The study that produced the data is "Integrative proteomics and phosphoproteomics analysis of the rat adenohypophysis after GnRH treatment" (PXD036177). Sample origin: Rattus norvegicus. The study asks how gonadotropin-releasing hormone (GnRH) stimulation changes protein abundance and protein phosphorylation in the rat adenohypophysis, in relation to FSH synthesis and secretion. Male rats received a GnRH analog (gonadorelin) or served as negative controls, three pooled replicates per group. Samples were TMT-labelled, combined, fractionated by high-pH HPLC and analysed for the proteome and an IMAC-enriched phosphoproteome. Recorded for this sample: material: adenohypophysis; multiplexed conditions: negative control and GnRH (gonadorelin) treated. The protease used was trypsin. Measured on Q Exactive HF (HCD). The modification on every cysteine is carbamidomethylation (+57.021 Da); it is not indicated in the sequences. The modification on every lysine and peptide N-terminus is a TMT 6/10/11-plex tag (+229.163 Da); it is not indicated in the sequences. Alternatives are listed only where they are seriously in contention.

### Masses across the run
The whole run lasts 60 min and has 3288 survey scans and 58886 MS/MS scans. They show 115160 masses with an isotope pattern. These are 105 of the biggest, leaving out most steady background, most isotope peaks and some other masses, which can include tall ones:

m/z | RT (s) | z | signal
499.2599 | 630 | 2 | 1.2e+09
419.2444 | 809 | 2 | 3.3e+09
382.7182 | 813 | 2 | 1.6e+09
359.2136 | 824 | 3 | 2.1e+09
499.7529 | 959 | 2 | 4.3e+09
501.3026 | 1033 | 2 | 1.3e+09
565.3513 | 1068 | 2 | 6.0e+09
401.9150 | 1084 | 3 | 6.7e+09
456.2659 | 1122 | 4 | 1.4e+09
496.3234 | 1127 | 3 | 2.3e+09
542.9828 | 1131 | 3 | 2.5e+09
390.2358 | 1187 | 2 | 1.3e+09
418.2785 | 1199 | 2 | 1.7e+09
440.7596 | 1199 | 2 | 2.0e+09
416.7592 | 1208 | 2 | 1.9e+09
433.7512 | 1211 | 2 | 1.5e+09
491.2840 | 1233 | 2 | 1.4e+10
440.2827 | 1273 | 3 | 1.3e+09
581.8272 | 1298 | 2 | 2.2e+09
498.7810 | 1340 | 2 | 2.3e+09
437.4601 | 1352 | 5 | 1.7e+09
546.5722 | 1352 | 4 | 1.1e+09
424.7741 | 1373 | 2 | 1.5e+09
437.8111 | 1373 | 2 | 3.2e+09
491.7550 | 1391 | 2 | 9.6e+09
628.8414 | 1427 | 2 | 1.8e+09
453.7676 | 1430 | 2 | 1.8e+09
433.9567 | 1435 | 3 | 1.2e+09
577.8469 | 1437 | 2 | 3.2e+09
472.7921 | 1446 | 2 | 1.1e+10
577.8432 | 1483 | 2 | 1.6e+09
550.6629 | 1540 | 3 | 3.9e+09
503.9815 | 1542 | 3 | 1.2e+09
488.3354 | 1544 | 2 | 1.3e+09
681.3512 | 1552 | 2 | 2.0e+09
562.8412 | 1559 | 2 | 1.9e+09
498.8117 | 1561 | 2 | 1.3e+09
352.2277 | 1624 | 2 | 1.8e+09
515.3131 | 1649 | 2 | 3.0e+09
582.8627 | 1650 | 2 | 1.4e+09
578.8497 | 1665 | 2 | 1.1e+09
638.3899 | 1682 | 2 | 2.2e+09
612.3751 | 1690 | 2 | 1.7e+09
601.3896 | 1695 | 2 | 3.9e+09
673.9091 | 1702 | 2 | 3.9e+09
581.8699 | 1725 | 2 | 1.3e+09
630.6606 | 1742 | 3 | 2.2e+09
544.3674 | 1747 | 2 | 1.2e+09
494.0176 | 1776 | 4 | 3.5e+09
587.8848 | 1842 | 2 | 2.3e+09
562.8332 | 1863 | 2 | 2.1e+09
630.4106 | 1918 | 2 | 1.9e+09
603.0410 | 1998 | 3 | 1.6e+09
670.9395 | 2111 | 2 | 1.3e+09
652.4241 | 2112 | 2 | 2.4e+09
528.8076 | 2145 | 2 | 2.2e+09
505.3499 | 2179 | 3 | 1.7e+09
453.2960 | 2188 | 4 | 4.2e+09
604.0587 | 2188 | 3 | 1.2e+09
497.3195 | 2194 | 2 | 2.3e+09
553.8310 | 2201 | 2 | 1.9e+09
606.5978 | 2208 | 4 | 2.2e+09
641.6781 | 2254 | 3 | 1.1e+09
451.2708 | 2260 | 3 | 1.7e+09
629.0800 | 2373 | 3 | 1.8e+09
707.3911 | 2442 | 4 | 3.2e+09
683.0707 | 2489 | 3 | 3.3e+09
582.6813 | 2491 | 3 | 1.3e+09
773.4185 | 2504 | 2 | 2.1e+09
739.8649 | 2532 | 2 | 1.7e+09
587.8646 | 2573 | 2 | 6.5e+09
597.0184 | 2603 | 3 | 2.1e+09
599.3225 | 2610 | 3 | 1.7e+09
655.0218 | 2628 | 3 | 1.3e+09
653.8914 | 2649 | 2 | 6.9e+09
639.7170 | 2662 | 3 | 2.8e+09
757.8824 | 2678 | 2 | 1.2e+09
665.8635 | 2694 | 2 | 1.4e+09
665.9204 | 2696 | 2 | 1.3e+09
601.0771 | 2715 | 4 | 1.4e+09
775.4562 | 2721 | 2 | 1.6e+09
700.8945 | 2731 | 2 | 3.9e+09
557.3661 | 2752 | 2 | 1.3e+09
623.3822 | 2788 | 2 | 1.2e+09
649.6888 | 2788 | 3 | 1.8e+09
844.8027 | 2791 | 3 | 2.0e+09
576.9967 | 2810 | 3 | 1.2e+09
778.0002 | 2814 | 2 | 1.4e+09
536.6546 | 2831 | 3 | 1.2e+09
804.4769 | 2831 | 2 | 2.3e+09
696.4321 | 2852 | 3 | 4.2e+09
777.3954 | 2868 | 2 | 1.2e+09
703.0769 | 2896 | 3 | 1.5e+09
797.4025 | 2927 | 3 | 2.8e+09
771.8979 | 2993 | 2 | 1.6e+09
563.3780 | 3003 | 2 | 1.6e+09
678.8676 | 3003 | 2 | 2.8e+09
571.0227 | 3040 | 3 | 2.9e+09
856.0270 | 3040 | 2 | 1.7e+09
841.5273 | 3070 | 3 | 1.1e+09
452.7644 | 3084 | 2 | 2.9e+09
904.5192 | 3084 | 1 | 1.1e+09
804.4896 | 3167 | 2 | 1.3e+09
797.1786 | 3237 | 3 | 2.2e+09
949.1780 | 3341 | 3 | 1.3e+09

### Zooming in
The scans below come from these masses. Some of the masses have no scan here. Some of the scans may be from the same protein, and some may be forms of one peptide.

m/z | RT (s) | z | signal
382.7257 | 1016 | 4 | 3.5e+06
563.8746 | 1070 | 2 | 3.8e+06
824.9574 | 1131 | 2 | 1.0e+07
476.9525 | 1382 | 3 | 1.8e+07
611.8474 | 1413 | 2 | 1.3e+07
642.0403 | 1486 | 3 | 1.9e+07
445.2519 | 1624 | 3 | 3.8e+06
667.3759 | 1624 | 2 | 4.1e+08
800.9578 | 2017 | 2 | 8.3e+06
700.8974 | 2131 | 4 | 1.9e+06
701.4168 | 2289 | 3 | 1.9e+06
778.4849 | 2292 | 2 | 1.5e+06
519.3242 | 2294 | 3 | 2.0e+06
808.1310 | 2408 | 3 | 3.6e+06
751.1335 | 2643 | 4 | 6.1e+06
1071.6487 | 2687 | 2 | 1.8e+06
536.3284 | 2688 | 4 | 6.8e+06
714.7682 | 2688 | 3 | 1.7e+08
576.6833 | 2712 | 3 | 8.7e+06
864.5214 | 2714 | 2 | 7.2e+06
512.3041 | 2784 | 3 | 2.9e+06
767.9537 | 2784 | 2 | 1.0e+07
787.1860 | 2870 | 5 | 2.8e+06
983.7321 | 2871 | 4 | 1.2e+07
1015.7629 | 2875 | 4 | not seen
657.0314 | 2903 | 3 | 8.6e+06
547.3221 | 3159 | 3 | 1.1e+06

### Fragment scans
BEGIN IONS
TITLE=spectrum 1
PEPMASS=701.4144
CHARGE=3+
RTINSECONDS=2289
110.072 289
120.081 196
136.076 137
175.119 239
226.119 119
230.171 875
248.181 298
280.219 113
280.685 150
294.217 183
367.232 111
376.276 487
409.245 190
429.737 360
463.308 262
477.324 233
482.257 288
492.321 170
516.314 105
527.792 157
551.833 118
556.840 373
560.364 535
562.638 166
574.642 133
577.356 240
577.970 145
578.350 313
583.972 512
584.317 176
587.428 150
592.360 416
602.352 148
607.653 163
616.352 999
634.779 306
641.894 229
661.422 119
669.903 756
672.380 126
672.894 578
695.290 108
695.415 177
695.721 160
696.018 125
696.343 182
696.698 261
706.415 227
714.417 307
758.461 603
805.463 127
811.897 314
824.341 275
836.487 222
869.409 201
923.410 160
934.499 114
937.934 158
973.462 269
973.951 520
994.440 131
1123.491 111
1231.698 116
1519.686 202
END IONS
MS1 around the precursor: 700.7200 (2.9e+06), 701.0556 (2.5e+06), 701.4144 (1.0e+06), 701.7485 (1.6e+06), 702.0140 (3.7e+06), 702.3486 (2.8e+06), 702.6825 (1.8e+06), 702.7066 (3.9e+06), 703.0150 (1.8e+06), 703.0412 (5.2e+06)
Possible sequences: {"DKDITAELPTPSK": "98%"}
Protein: Aftiphilin (Aftph, A0A8I5ZX25)
Assignments:
y1	376.276
y2	463.308
y3	560.364
y3++	280.685
y5	758.461
b3++	409.245
b5++	516.314
b6++	551.833
b7	1231.698
b7++	616.352
b8++	672.894
p-H2O+++	695.415
whole tag	230.171

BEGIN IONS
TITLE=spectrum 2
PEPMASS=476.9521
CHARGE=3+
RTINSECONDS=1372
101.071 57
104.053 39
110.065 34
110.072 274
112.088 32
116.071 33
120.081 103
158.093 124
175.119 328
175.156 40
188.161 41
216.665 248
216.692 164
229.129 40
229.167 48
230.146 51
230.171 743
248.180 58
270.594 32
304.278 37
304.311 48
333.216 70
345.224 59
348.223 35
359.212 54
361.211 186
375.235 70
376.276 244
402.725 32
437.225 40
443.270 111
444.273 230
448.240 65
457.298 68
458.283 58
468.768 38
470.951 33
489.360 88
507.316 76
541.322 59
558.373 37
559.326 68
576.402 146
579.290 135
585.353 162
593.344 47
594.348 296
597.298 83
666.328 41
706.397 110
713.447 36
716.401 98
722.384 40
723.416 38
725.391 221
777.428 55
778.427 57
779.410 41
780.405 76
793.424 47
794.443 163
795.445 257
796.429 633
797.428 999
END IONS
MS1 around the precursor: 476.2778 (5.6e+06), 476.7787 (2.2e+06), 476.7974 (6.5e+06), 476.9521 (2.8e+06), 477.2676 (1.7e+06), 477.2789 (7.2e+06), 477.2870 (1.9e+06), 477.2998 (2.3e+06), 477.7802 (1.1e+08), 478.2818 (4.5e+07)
Possible sequences: {"VQQMHSLK": "99%"}
Protein: UBX domain-containing protein 4 (Ubxn4, Q5HZY0)
Assignments:
y1	376.276
y2	489.360
y3	576.402
y4	713.447
b2	457.298
b3	585.353
b4	716.401
y3-H2O	558.373
y4-H2O++	348.223
p-H2O+++	470.951
imm(Q)	101.071
imm(M)	104.053
imm(H)	110.072
whole tag	230.171

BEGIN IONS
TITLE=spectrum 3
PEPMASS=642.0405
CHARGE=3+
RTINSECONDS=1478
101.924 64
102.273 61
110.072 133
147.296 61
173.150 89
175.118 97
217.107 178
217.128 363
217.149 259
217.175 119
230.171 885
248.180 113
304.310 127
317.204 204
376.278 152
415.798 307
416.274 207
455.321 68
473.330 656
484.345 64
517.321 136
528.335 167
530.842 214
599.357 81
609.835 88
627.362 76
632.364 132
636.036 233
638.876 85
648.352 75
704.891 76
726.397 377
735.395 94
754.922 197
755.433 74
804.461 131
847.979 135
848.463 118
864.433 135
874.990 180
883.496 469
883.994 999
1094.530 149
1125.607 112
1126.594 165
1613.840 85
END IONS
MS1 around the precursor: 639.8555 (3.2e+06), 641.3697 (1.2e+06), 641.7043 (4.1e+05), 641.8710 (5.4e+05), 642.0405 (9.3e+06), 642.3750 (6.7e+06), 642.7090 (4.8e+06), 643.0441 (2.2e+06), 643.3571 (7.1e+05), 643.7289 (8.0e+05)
Possible sequences: {"SVTMSETEKPK": "99%"}
Protein: C3H1-type domain-containing protein (Zc3h11a, A0ABK0LL44)
Assignments:
y1	376.278
y2	473.330
y3++	415.798
y5++	530.842
y7++	638.876
y9++	754.922
y10++	804.461
b1	317.204
b2	416.274
b3	517.321
b4	648.352
b5	735.395
b6	864.433
b8	1094.530
b9++	726.397
y2-H2O	455.321
p-H2O+++	636.036
whole tag	230.171

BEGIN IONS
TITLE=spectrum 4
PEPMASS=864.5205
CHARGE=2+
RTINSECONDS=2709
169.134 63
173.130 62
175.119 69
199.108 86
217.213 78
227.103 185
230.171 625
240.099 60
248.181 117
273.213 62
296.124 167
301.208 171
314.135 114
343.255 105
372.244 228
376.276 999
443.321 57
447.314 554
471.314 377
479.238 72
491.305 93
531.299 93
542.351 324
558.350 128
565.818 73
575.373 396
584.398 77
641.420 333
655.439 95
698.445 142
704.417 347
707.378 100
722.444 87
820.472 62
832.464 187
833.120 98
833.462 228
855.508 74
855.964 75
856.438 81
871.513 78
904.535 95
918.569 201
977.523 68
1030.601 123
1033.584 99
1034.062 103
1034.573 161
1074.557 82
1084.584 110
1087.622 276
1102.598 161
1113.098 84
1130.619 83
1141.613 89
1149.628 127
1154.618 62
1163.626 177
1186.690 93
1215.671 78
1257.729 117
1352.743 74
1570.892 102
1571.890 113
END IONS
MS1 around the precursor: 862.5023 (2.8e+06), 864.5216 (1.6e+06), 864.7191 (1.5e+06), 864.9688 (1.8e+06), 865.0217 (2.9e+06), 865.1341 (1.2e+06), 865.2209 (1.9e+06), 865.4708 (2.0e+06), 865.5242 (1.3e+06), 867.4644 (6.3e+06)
Possible sequences: {"AAVAVGPLLSEDK": "99%"}
Protein: C3H1-type domain-containing protein (Zc3h11a, A0ABK0LL44)
Assignments:
y1	376.276
y2	491.305
y4	707.378
y7	1030.601
y8	1087.622
y9	1186.690
y10	1257.729
b1	301.208
b2	372.244
b3	471.314
b4	542.351
b5	641.420
b6	698.445
a1	273.213
a3	443.321
p-H2O++	855.508
whole tag	230.171

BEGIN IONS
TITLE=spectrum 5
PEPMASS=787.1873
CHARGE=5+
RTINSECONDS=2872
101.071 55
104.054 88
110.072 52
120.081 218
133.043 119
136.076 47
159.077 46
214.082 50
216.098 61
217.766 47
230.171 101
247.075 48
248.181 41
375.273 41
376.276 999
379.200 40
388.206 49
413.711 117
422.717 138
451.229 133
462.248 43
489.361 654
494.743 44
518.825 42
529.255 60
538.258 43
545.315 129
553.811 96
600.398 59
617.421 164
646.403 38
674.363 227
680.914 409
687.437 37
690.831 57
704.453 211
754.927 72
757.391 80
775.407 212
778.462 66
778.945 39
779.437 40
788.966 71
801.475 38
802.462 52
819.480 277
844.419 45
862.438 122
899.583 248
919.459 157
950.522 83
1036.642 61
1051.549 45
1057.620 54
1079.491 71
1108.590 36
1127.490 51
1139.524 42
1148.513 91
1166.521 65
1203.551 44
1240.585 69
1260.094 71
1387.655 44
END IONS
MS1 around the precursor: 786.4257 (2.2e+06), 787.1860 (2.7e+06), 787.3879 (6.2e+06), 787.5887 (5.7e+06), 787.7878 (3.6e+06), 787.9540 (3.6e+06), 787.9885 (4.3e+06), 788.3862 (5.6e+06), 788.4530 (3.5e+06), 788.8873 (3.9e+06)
Possible sequences: {"VTDETSGCSLTCAQFHPDGLIFGTGTMDSQIK": "99%"}
Protein: Pre-mRNA-processing factor 19 (Prpf19, Q9JMJ4)
Assignments:
y1	376.276
y2	489.361
y3	617.421
y4	704.453
y5	819.480
y6	950.522
y8	1108.590
b3	545.315
b4	674.363
b5	775.407
b6	862.438
b7	919.459
b8	1079.491
b9	1166.521
b20++	1203.551
b21++	1260.094
y3-NH3	600.398
y5-H2O	801.475
b5-H2O	757.391
b9-H2O	1148.513
int GT	159.077
int SQ	216.098
int MD	247.075
imm(Q)	101.071
imm(M)	104.054
imm(H)	110.072
imm(F)	120.081
imm(C(cam))	133.043
whole tag	230.171

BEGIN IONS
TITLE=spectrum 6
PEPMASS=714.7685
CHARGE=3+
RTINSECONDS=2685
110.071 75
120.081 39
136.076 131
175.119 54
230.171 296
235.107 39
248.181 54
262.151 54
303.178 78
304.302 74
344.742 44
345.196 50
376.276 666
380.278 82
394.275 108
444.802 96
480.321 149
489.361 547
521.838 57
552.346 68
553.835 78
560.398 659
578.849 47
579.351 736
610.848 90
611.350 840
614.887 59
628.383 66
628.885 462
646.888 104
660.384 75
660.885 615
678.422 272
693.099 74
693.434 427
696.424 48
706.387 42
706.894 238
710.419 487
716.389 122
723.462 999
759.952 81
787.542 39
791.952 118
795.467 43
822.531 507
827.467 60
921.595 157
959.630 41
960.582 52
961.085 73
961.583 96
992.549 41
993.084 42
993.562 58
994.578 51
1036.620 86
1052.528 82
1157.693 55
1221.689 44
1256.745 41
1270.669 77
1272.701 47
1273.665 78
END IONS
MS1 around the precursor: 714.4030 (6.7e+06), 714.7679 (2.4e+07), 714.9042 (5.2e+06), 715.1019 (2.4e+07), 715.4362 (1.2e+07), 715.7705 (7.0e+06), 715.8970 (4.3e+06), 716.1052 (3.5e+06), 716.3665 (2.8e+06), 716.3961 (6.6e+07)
Possible sequences: {"KTVTAM[Oxidation]DVVYALK": "99%"}
Protein: Histone H4 (H4c2, P62804)
Assignments:
y1	376.276
y2	489.361
y3	560.398
y4	723.462
y5	822.531
y6	921.595
y7	1036.620
b2++	344.742
b3	787.542
b3++	394.275
b4++	444.802
b5	959.630
b5++	480.321
b6++	553.835
b7	1221.689
b7++	611.350
b8++	660.885
b9++	710.419
b10++	791.952
b11++	827.467
b7-CH4SO	1157.693
p-CH4SO+++	693.434
int YA	235.107
imm(Y)	136.076
whole tag	230.171

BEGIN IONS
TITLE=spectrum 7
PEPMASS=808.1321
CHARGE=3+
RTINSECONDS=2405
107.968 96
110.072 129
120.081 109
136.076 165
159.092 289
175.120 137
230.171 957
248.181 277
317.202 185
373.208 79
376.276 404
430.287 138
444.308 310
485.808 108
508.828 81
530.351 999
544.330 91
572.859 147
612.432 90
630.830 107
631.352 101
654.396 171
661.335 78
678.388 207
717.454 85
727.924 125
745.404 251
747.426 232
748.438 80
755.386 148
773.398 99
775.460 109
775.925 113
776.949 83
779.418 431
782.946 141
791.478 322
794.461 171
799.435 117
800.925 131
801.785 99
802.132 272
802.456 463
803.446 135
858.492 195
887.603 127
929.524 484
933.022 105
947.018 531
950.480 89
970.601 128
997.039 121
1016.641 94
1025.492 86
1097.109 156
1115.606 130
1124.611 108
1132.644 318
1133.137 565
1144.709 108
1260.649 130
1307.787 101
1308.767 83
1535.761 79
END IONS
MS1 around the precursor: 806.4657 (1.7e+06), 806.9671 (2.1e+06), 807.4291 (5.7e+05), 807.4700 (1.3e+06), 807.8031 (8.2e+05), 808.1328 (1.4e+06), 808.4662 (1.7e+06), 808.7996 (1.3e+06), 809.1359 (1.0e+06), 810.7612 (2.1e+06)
Possible sequences: {"SISNNLAWYQEKPGK": "99%"}
Protein: Ig-like domain-containing protein (ENSRNOG00000065855, A0A0G2JW41)
Assignments:
y1	376.276
y3	530.351
y4	887.603
y4++	444.308
y5	1016.641
y5++	508.828
y6	1144.709
y6++	572.859
y7	1307.787
y7++	654.396
y8++	747.426
y9++	782.946
y13++	997.039
b1	317.202
b2	430.287
b5	745.404
b6	858.492
b7	929.524
b8	1115.606
b11	1535.761
b12++	947.018
b9-H2O	1260.649
p-H2O+++	802.132
p-NH3+++	802.456
imm(Y)	136.076
imm(W)	159.092
whole tag	230.171

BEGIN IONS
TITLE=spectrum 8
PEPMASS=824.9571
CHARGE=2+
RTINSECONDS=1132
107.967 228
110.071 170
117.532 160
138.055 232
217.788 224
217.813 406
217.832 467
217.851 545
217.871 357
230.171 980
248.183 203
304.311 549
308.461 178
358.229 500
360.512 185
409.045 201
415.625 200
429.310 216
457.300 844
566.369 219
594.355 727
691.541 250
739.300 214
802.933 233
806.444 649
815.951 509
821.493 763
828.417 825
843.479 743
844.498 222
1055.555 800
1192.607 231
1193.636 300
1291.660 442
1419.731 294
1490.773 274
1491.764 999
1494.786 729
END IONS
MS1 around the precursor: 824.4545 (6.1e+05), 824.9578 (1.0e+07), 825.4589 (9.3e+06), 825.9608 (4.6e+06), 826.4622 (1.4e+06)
Possible sequences: {"QVHPDTGISSK and a sodium ion in place of a proton (+21.982 Da), position not fixed by the fragments": "40%"}
Protein: Histone H2B type 1 (Q00715) (or a close relative), if the peptide is right
Assignments:
y6	821.493
y8	1055.555
y9	1192.607
b1	358.229
b2	457.300
b3	594.355
b5	828.417
p-H2O++	815.951
imm(H)	110.071
whole tag	230.171

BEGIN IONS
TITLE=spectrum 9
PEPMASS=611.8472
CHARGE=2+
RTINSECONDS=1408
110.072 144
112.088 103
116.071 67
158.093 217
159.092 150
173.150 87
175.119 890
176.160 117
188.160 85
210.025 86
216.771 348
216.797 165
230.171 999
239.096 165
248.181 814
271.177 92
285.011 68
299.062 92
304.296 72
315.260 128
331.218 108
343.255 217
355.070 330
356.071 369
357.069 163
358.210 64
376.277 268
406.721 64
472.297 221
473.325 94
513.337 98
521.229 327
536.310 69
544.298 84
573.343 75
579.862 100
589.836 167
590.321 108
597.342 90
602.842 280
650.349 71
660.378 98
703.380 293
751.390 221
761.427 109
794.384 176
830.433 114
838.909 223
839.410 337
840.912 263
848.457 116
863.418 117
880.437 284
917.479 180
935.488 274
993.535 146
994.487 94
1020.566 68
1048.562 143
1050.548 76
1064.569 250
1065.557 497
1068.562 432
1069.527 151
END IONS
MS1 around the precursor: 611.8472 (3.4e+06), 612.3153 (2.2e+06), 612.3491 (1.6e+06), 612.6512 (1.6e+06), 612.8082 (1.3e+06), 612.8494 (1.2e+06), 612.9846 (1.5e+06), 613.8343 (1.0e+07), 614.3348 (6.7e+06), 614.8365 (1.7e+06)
Possible sequences: {"LETSTSSLR": "99%"}
Protein: Aftiphilin (Aftph, A0A8I5ZX25)
Assignments:
y1	175.119
y6	650.349
y7	751.390
y8	880.437
b1	343.255
b2	472.297
b3	573.343
b4	660.378
b5	761.427
b6	848.457
b7	935.488
b8	1048.562
y1-NH3	158.093
y2-NH3	271.177
y3-NH3	358.210
y8-NH3	863.418
b7-H2O	917.479
a1	315.260
p-H2O++	602.842
imm(R-NH3)	112.088
whole tag	230.171

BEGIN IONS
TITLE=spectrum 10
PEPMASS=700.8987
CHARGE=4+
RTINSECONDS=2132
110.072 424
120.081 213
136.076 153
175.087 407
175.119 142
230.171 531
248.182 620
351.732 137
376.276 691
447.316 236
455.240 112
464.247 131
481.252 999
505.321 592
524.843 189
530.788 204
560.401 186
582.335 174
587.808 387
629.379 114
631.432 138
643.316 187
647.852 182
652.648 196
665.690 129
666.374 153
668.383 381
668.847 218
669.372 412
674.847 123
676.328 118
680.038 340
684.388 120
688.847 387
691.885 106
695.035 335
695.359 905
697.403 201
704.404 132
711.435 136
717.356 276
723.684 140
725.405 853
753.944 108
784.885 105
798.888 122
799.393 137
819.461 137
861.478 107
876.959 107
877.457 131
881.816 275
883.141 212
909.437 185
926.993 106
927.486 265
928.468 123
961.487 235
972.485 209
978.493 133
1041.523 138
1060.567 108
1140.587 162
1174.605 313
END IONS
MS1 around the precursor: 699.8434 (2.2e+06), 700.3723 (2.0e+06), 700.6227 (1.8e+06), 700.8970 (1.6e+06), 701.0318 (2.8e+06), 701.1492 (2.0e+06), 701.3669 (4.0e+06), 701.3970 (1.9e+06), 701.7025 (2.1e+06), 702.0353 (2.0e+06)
Possible sequences: {"KDTSCLMLTEDSEVKK": "90%"}
Protein: C3H1-type domain-containing protein (Zc3h11a, A0ABK0LL44)
Assignments:
y1	376.276
y5++	524.843
y8++	697.403
y9++	753.944
y10++	819.461
b2++	351.732
b6++	582.335
b7++	647.852
b11++	876.959
whole tag	230.171
b11++ M+1	877.457

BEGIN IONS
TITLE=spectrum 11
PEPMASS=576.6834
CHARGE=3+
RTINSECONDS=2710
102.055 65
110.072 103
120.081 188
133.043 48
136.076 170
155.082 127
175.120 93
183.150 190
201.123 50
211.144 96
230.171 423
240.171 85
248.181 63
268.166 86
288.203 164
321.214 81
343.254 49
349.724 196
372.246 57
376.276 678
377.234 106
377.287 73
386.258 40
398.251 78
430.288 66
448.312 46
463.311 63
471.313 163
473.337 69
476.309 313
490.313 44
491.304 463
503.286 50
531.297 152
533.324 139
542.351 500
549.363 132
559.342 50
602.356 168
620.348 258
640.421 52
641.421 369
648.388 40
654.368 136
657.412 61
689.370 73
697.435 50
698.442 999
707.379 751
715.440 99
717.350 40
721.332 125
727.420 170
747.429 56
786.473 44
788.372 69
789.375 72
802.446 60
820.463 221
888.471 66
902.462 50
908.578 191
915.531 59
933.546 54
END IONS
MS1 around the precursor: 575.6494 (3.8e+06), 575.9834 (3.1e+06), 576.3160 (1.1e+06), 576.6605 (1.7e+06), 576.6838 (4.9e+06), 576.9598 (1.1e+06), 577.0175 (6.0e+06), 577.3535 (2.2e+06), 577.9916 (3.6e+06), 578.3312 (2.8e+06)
Same neutral mass as scan 4, at another charge and at about the same time. Recurring here: scan 4's b2, b3, b4, b5, b6, y1, y2 and y4.
Possible sequences: {"AAVAVGPLLSEDK": "99%"}
Protein: C3H1-type domain-containing protein (Zc3h11a, A0ABK0LL44)
Assignments:
y1	376.276
y2	491.304
y3	620.348
y4	707.379
y5	820.463
y6	933.546
b2	372.246
b3	471.313
b4	542.351
b5	641.421
b6	698.442
b8	908.578
y4-H2O	689.370
y5-H2O	802.446
y6-H2O	915.531
int GP	155.082
int PL-CO	183.150
int LS	201.123
int PL	211.144
int GPL	268.166
imm(E)	102.055
whole tag	230.171

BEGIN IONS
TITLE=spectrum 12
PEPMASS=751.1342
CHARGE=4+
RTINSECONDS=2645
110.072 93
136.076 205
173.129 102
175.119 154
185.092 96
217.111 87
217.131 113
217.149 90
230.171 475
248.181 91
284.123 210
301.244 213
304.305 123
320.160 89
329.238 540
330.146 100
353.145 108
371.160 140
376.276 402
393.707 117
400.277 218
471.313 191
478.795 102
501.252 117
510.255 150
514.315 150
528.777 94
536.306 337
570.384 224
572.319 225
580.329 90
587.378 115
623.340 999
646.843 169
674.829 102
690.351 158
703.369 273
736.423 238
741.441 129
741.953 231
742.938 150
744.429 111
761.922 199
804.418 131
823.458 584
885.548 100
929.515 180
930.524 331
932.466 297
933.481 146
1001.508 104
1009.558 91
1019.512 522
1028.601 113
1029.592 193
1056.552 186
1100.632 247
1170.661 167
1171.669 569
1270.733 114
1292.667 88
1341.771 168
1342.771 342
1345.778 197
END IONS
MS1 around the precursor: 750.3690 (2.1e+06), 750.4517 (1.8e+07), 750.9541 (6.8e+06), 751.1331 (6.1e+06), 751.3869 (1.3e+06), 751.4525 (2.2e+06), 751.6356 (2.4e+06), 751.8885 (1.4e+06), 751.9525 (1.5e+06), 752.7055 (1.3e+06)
Possible sequences: {"DVQMTQSPSYLAASPGESVSISCK isolated at M+1": "99%"}
Protein: Ig-like domain-containing protein (ENSRNOG00000065855, A0A0G2JW41)
Assignments:
y1	376.276
y2	536.306
y3	623.340
y4	736.423
y5	823.458
y7	1009.558
y10	1292.667
y10++	646.843
y11++	690.351
b3	572.319
b4	703.369
b5	804.418
b6	932.466
b7	1019.512
b7-H2O	1001.508
int PGE	284.123
int SPGE	371.160
imm(Y)	136.076
whole tag	230.171

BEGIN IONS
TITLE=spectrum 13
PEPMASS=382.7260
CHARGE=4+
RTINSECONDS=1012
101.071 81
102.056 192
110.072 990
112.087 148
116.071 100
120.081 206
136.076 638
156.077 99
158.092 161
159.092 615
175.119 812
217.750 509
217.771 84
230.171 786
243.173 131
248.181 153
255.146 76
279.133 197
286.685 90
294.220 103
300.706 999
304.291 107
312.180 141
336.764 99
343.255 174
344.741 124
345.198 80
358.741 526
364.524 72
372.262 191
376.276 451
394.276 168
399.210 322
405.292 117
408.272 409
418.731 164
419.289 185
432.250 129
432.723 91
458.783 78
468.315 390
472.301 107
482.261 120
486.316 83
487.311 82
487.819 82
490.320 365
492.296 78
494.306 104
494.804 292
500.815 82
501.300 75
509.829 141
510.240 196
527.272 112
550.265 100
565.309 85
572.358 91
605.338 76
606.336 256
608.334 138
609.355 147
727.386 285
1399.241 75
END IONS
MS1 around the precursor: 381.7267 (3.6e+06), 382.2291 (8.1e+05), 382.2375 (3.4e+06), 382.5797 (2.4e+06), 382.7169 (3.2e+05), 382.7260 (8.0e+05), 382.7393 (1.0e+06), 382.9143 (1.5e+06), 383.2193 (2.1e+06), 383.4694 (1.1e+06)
Possible sequences: {"KEVWQSHR": "99%"}
Protein: Aftiphilin (Aftph, A0A8I5ZX25)
Assignments:
y1	175.119
y2	312.180
y3	399.210
y4	527.272
b1++	294.220
b2++	358.741
b3++	408.272
y1-NH3	158.092
y4-NH3	510.240
imm(Q)	101.071
imm(E)	102.056
imm(H)	110.072
imm(R-NH3)	112.087
imm(W)	159.092
whole tag	230.171

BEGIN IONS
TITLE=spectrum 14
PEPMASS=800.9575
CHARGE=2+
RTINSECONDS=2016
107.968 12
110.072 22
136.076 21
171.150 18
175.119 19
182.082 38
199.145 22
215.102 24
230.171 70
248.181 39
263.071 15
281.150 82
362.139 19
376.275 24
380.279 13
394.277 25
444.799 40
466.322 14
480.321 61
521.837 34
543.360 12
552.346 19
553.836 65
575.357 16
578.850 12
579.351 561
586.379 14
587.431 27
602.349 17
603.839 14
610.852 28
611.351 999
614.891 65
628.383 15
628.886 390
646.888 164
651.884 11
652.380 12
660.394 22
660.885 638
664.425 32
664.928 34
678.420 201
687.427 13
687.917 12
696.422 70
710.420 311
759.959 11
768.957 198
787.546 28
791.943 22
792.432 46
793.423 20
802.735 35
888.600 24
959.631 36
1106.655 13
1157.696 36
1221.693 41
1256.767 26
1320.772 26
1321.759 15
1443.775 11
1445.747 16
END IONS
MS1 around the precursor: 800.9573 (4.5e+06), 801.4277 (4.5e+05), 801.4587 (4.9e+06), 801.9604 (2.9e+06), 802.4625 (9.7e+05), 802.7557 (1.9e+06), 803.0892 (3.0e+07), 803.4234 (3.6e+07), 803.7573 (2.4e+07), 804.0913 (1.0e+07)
Relative to scan 6, the neutral mass is about 541.38 Da lighter. The peaks in common include that scan's b3, b5, b5++, b6++, b7, b7++, b8++ and b9++. Shifted by that mass: scan 6's y4 to 182.082 (y1 here), y5 to 281.150 (y2 here).
Possible sequences: {"KTVTAM[Oxidation]DVVY": "99%"}
Protein: Histone H4 (H4c2, P62804)
Assignments:
y1	182.082
y2	281.150
b1	587.431
b3	787.546
b4	888.600
b5	959.631
b5++	480.321
b6++	553.836
b7	1221.693
b7++	611.351
b8	1320.772
b8++	660.885
b9++	710.420
b7-CH4SO	1157.696
b7-H2O++	602.349
b8-CH4SO	1256.767
b8-H2O++	651.884
p-CH4SO++	768.957
int VV-CO	171.150
int VV	199.145
int DV	215.102
int M[Oxidation]D	263.071
int M[Oxidation]DV	362.139
imm(Y)	136.076
whole tag	230.171
b8-H2O++ M+1	652.380

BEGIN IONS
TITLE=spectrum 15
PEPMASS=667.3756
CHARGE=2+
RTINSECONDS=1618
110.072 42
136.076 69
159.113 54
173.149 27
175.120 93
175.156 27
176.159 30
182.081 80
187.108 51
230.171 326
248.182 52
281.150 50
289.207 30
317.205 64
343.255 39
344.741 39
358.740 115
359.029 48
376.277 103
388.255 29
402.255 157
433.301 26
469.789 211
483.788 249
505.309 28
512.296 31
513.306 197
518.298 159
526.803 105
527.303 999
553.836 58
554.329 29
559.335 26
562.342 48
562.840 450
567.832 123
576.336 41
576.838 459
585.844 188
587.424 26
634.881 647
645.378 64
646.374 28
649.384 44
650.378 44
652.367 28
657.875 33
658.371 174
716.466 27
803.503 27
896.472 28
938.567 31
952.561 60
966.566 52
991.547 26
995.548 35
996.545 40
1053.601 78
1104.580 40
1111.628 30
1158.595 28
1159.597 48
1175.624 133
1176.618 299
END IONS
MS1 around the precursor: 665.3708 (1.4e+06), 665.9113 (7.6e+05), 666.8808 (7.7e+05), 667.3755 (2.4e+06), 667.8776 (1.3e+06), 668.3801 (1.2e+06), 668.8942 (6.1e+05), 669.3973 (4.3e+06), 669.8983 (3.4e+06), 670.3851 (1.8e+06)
Possible sequences: {"KESYSVY": "95%"}
Protein: Histone H2B type 1 (Q00715)
Assignments:
y1	182.081
y2	281.150
b1	587.424
b2	716.466
b3	803.503
b4	966.566
b4++	483.788
b5	1053.601
b5++	527.303
b6++	576.838
b5-H2O++	518.298
b6-H2O++	567.832
a4	938.567
p-H2O++	658.371
imm(Y)	136.076
whole tag	230.171

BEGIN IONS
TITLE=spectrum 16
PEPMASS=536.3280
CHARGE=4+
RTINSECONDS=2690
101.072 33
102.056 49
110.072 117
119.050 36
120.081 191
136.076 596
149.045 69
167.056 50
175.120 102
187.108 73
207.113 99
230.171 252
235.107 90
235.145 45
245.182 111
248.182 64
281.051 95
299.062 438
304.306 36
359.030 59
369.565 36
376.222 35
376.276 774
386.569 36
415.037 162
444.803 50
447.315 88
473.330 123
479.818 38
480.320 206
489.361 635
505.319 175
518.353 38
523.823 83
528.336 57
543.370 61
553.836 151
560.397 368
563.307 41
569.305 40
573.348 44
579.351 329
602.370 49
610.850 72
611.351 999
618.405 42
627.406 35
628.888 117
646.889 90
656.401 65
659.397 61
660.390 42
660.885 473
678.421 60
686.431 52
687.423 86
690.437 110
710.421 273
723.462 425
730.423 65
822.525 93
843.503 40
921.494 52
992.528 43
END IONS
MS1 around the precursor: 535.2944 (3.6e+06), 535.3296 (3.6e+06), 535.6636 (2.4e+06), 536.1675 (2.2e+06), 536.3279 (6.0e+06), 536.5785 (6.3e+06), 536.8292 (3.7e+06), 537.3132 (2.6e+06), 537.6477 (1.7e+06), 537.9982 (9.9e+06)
The same neutral mass as scan 6, at another charge and at about the same time. Recurring here: scan 6's b7++, b8++, b9++, y1, y2, y3, y4 and y5.
Possible sequences: {"KTVTAM[Oxidation]DVVYALK": "99%"}
Protein: Histone H4 (H4c2, P62804)
Assignments:
y1	376.276
y2	489.361
y2++	245.182
y3	560.397
y4	723.462
y5	822.525
b4++	444.803
b5++	480.320
b6++	553.836
b7++	611.351
b8++	660.885
b9++	710.421
y3-NH3	543.370
int YA-CO	207.113
int YA	235.107
imm(Y)	136.076
whole tag	230.171

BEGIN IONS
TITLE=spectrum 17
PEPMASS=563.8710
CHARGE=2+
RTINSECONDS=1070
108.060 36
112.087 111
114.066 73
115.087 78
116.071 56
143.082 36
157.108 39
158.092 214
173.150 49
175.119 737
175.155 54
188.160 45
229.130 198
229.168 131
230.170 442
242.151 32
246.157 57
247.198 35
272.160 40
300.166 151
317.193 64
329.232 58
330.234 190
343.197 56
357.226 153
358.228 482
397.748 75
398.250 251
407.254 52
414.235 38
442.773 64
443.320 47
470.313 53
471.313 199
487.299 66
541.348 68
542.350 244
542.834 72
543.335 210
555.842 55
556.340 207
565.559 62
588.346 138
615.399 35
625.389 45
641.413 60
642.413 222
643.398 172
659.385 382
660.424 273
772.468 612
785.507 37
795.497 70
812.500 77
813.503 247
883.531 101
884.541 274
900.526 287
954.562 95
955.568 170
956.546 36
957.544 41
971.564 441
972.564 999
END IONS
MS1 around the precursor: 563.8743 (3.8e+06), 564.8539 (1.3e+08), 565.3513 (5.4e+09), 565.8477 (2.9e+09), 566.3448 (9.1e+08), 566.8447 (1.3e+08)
Possible sequences: unidentified

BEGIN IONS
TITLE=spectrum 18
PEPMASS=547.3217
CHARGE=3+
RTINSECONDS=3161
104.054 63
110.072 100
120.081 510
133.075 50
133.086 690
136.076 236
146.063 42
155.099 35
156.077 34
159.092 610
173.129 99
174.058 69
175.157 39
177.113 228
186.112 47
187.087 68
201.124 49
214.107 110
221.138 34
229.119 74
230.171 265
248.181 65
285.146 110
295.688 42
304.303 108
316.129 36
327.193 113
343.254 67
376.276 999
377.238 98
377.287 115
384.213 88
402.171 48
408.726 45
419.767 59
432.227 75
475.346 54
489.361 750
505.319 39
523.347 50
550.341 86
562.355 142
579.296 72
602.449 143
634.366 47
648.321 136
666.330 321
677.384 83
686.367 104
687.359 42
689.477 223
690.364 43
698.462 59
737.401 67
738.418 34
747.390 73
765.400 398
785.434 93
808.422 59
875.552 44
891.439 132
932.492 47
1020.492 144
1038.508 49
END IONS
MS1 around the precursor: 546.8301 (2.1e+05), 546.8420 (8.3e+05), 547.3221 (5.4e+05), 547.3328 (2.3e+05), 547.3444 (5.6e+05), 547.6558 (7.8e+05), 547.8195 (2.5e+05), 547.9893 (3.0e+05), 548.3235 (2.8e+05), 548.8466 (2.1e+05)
Possible sequences: {"SDFSVWSILK": "99%"}
Protein: Oxysterol-binding protein (Osbpl2, A6KMB6)
Assignments:
y1	376.276
y2	489.361
y3	602.449
y4	689.477
y5	875.552
b2	432.227
b3	579.296
b4	666.330
b5	765.400
b7	1038.508
b4-H2O	648.321
b5-H2O	747.390
b7-H2O	1020.492
a5	737.401
int SI-CO	173.129
int SI	201.124
imm(F)	120.081
imm(W)	159.092
whole tag	230.171

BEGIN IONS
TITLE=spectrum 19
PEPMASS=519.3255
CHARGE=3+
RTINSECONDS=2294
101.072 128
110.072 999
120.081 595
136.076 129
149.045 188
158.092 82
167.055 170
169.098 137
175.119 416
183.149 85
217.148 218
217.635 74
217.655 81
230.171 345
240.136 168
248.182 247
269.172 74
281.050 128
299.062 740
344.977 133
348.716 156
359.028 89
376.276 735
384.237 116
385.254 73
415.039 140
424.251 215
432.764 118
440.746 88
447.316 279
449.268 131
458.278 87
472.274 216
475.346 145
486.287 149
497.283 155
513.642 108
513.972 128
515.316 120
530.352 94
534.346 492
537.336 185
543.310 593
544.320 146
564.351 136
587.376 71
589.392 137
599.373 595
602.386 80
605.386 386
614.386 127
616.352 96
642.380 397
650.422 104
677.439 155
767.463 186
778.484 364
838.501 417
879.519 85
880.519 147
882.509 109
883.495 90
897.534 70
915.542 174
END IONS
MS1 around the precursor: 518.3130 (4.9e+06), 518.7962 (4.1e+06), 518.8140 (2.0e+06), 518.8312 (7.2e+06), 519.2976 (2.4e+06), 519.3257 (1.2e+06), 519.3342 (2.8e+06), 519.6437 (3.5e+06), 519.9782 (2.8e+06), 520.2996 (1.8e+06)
Possible sequences: {"QGAIPAAIASAK": "99%"}
Protein: UBX domain-containing protein 4 (Ubxn4, Q5HZY0)
Assignments:
y1	376.276
y2	447.316
y3	534.346
y4	605.386
b3	486.287
b4	599.373
b6	767.463
b7	838.501
y4-H2O	587.376
p++	778.484
int PAA	240.136
imm(Q)	101.072
whole tag	230.171

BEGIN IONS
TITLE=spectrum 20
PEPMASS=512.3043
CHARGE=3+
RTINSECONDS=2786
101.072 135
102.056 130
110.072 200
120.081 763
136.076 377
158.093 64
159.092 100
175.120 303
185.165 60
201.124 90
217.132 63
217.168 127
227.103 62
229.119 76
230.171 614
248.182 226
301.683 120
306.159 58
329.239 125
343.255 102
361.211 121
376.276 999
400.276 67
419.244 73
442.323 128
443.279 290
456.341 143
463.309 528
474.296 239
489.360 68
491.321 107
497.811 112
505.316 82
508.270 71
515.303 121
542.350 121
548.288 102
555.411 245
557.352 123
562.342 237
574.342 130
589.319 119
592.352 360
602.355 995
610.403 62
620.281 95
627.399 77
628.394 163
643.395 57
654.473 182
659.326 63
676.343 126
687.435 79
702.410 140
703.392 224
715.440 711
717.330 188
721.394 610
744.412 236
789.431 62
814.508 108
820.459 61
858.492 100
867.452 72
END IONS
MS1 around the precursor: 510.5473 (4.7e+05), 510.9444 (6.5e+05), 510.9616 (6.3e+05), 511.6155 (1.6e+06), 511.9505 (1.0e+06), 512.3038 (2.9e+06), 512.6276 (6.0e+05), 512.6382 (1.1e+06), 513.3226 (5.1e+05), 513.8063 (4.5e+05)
Possible sequences: {"MLQLVEESK": "99%"}
Protein: Synaptosomal-associated protein 25 (Snap25, P60881)
Assignments:
y1	376.276
y2	463.309
y3	592.352
y4	721.394
y5	820.459
b1	361.211
b2	474.296
b3	602.355
b4	715.440
b5	814.508
y3-H2O	574.342
imm(Q)	101.072
imm(E)	102.056
whole tag	230.171

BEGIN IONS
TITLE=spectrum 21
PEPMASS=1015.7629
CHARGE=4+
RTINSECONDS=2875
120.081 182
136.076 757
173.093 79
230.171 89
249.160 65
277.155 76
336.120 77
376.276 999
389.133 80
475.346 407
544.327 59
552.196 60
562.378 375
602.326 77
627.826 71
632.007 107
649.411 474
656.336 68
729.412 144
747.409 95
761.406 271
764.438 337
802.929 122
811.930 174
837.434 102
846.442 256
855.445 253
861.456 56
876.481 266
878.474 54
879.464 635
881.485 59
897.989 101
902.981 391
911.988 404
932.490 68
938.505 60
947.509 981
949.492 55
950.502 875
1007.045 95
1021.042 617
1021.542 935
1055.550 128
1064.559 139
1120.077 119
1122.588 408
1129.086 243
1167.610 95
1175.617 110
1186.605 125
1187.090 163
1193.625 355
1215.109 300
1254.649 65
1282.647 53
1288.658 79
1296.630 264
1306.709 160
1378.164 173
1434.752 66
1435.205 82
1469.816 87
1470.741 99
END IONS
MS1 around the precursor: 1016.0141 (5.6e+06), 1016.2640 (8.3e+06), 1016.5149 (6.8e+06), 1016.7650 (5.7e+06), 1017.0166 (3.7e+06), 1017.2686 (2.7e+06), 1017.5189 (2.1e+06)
Possible sequences: {"TNVANFPGHSGPITSIAFSENGYYLATAADDSSVK": "99%"}
Protein: Pre-mRNA-processing factor 19 (Prpf19, Q9JMJ4)
Assignments:
y1	376.276
y2	475.346
y3	562.378
y4	649.411
y5	764.438
y6	879.464
y7	950.502
y8	1021.542
y9	1122.588
y10	1193.625
y11	1306.709
b3	544.327
b5	729.412
b6	876.481
b9	1167.610
b10	1254.649
b10++	627.826
b11++	656.336
b13++	761.406
b14++	811.930
b15++	855.445
b16++	911.988
b17++	947.509
b18++	1021.042
b19++	1064.559
b20++	1129.086
y5-NH3	747.409
y6-H2O	861.456
y7-H2O	932.490
y10-H2O	1175.617
b14-H2O++	802.929
b15-H2O++	846.442
b16-H2O++	902.981
b17-H2O++	938.505
b19-H2O++	1055.550
b20-H2O++	1120.077
int AT	173.093
int YL-CO	249.160
int YL	277.155
int ADDS	389.133
imm(F)	120.081
imm(Y)	136.076
whole tag	230.171

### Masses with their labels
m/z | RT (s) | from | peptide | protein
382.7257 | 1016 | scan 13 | KEVWQSHR | Aftph
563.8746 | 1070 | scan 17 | not assigned | -
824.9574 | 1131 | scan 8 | QVHPDTGISSK + a sodium ion in place of a proton (+21.982 Da) (site open) (only a guess) | Histone H2B type 1 (Q00715) (or a close relative), if the peptide is right
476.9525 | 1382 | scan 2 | VQQMHSLK | Ubxn4
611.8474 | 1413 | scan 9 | LETSTSSLR | Aftph
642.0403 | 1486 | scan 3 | SVTMSETEKPK | Zc3h11a
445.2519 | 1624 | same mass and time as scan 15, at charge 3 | KESYSVY | Histone H2B type 1 (Q00715)
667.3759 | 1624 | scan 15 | KESYSVY | Histone H2B type 1 (Q00715)
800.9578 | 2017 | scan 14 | KTVTAM[Oxidation]DVVY | H4c2
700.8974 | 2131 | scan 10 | KDTSCLMLTEDSEVKK | Zc3h11a
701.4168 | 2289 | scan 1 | DKDITAELPTPSK | Aftph
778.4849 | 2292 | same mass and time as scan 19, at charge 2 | QGAIPAAIASAK | Ubxn4
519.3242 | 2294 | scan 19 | QGAIPAAIASAK | Ubxn4
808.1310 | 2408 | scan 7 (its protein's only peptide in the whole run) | SISNNLAWYQEKPGK | Ig-like domain-containing protein (A0A0G2JW41) (rests on one peptide)
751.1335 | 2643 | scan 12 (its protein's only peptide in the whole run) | DVQMTQSPSYLAASPGESVSISCK isolated at M+1 | Ig-like domain-containing protein (A0A0G2JW41) (rests on one peptide)
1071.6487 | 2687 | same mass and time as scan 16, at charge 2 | KTVTAM[Oxidation]DVVYALK | H4c2
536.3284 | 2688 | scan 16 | KTVTAM[Oxidation]DVVYALK | H4c2
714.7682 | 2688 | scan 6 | KTVTAM[Oxidation]DVVYALK | H4c2
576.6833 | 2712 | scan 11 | AAVAVGPLLSEDK | Zc3h11a
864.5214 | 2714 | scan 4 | AAVAVGPLLSEDK | Zc3h11a
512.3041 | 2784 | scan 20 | MLQLVEESK | Snap25
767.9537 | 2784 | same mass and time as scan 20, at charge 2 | MLQLVEESK | Snap25
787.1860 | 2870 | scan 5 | VTDETSGCSLTCAQFHPDGLIFGTGTMDSQIK | Prpf19
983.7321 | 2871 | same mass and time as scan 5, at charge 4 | VTDETSGCSLTCAQFHPDGLIFGTGTMDSQIK | Prpf19
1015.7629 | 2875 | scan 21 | TNVANFPGHSGPITSIAFSENGYYLATAADDSSVK | Prpf19
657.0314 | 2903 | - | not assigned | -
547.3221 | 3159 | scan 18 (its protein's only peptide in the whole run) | SDFSVWSILK | Osbpl2 (rests on one peptide)

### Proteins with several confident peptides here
- Scans 1, 9 and 13: 3 peptides of Aftiphilin (Aftph, A0A8I5ZX25). These scans cover residues 89-101, 597-604 and 886-894 of its 962 residues.
- Scans 2 and 19: 2 peptides of UBX domain-containing protein 4 (Ubxn4, Q5HZY0). These scans cover residues 5-16 and 109-116 of its 506 residues.
- Scans 3, 4, 10 and 11: 3 peptides of C3H1-type domain-containing protein (Zc3h11a, A0ABK0LL44). These scans cover residues 416-431 and 697-720 of its 807 residues.
- Scans 5 and 21: 2 peptides of Pre-mRNA-processing factor 19 (Prpf19, Q9JMJ4). These scans cover residues 344-375 and 383-417 of its 504 residues.
- Scans 6, 14 and 16: 2 peptides of Histone H4 (H4c2, P62804). These scans cover residues 80-92 of its 103 residues.
- Scans 7 and 12: 2 peptides of Ig-like domain-containing protein (ENSRNOG00000065855, A0A0G2JW41). These scans cover residues 1-24 and 28-42 of its 137 residues.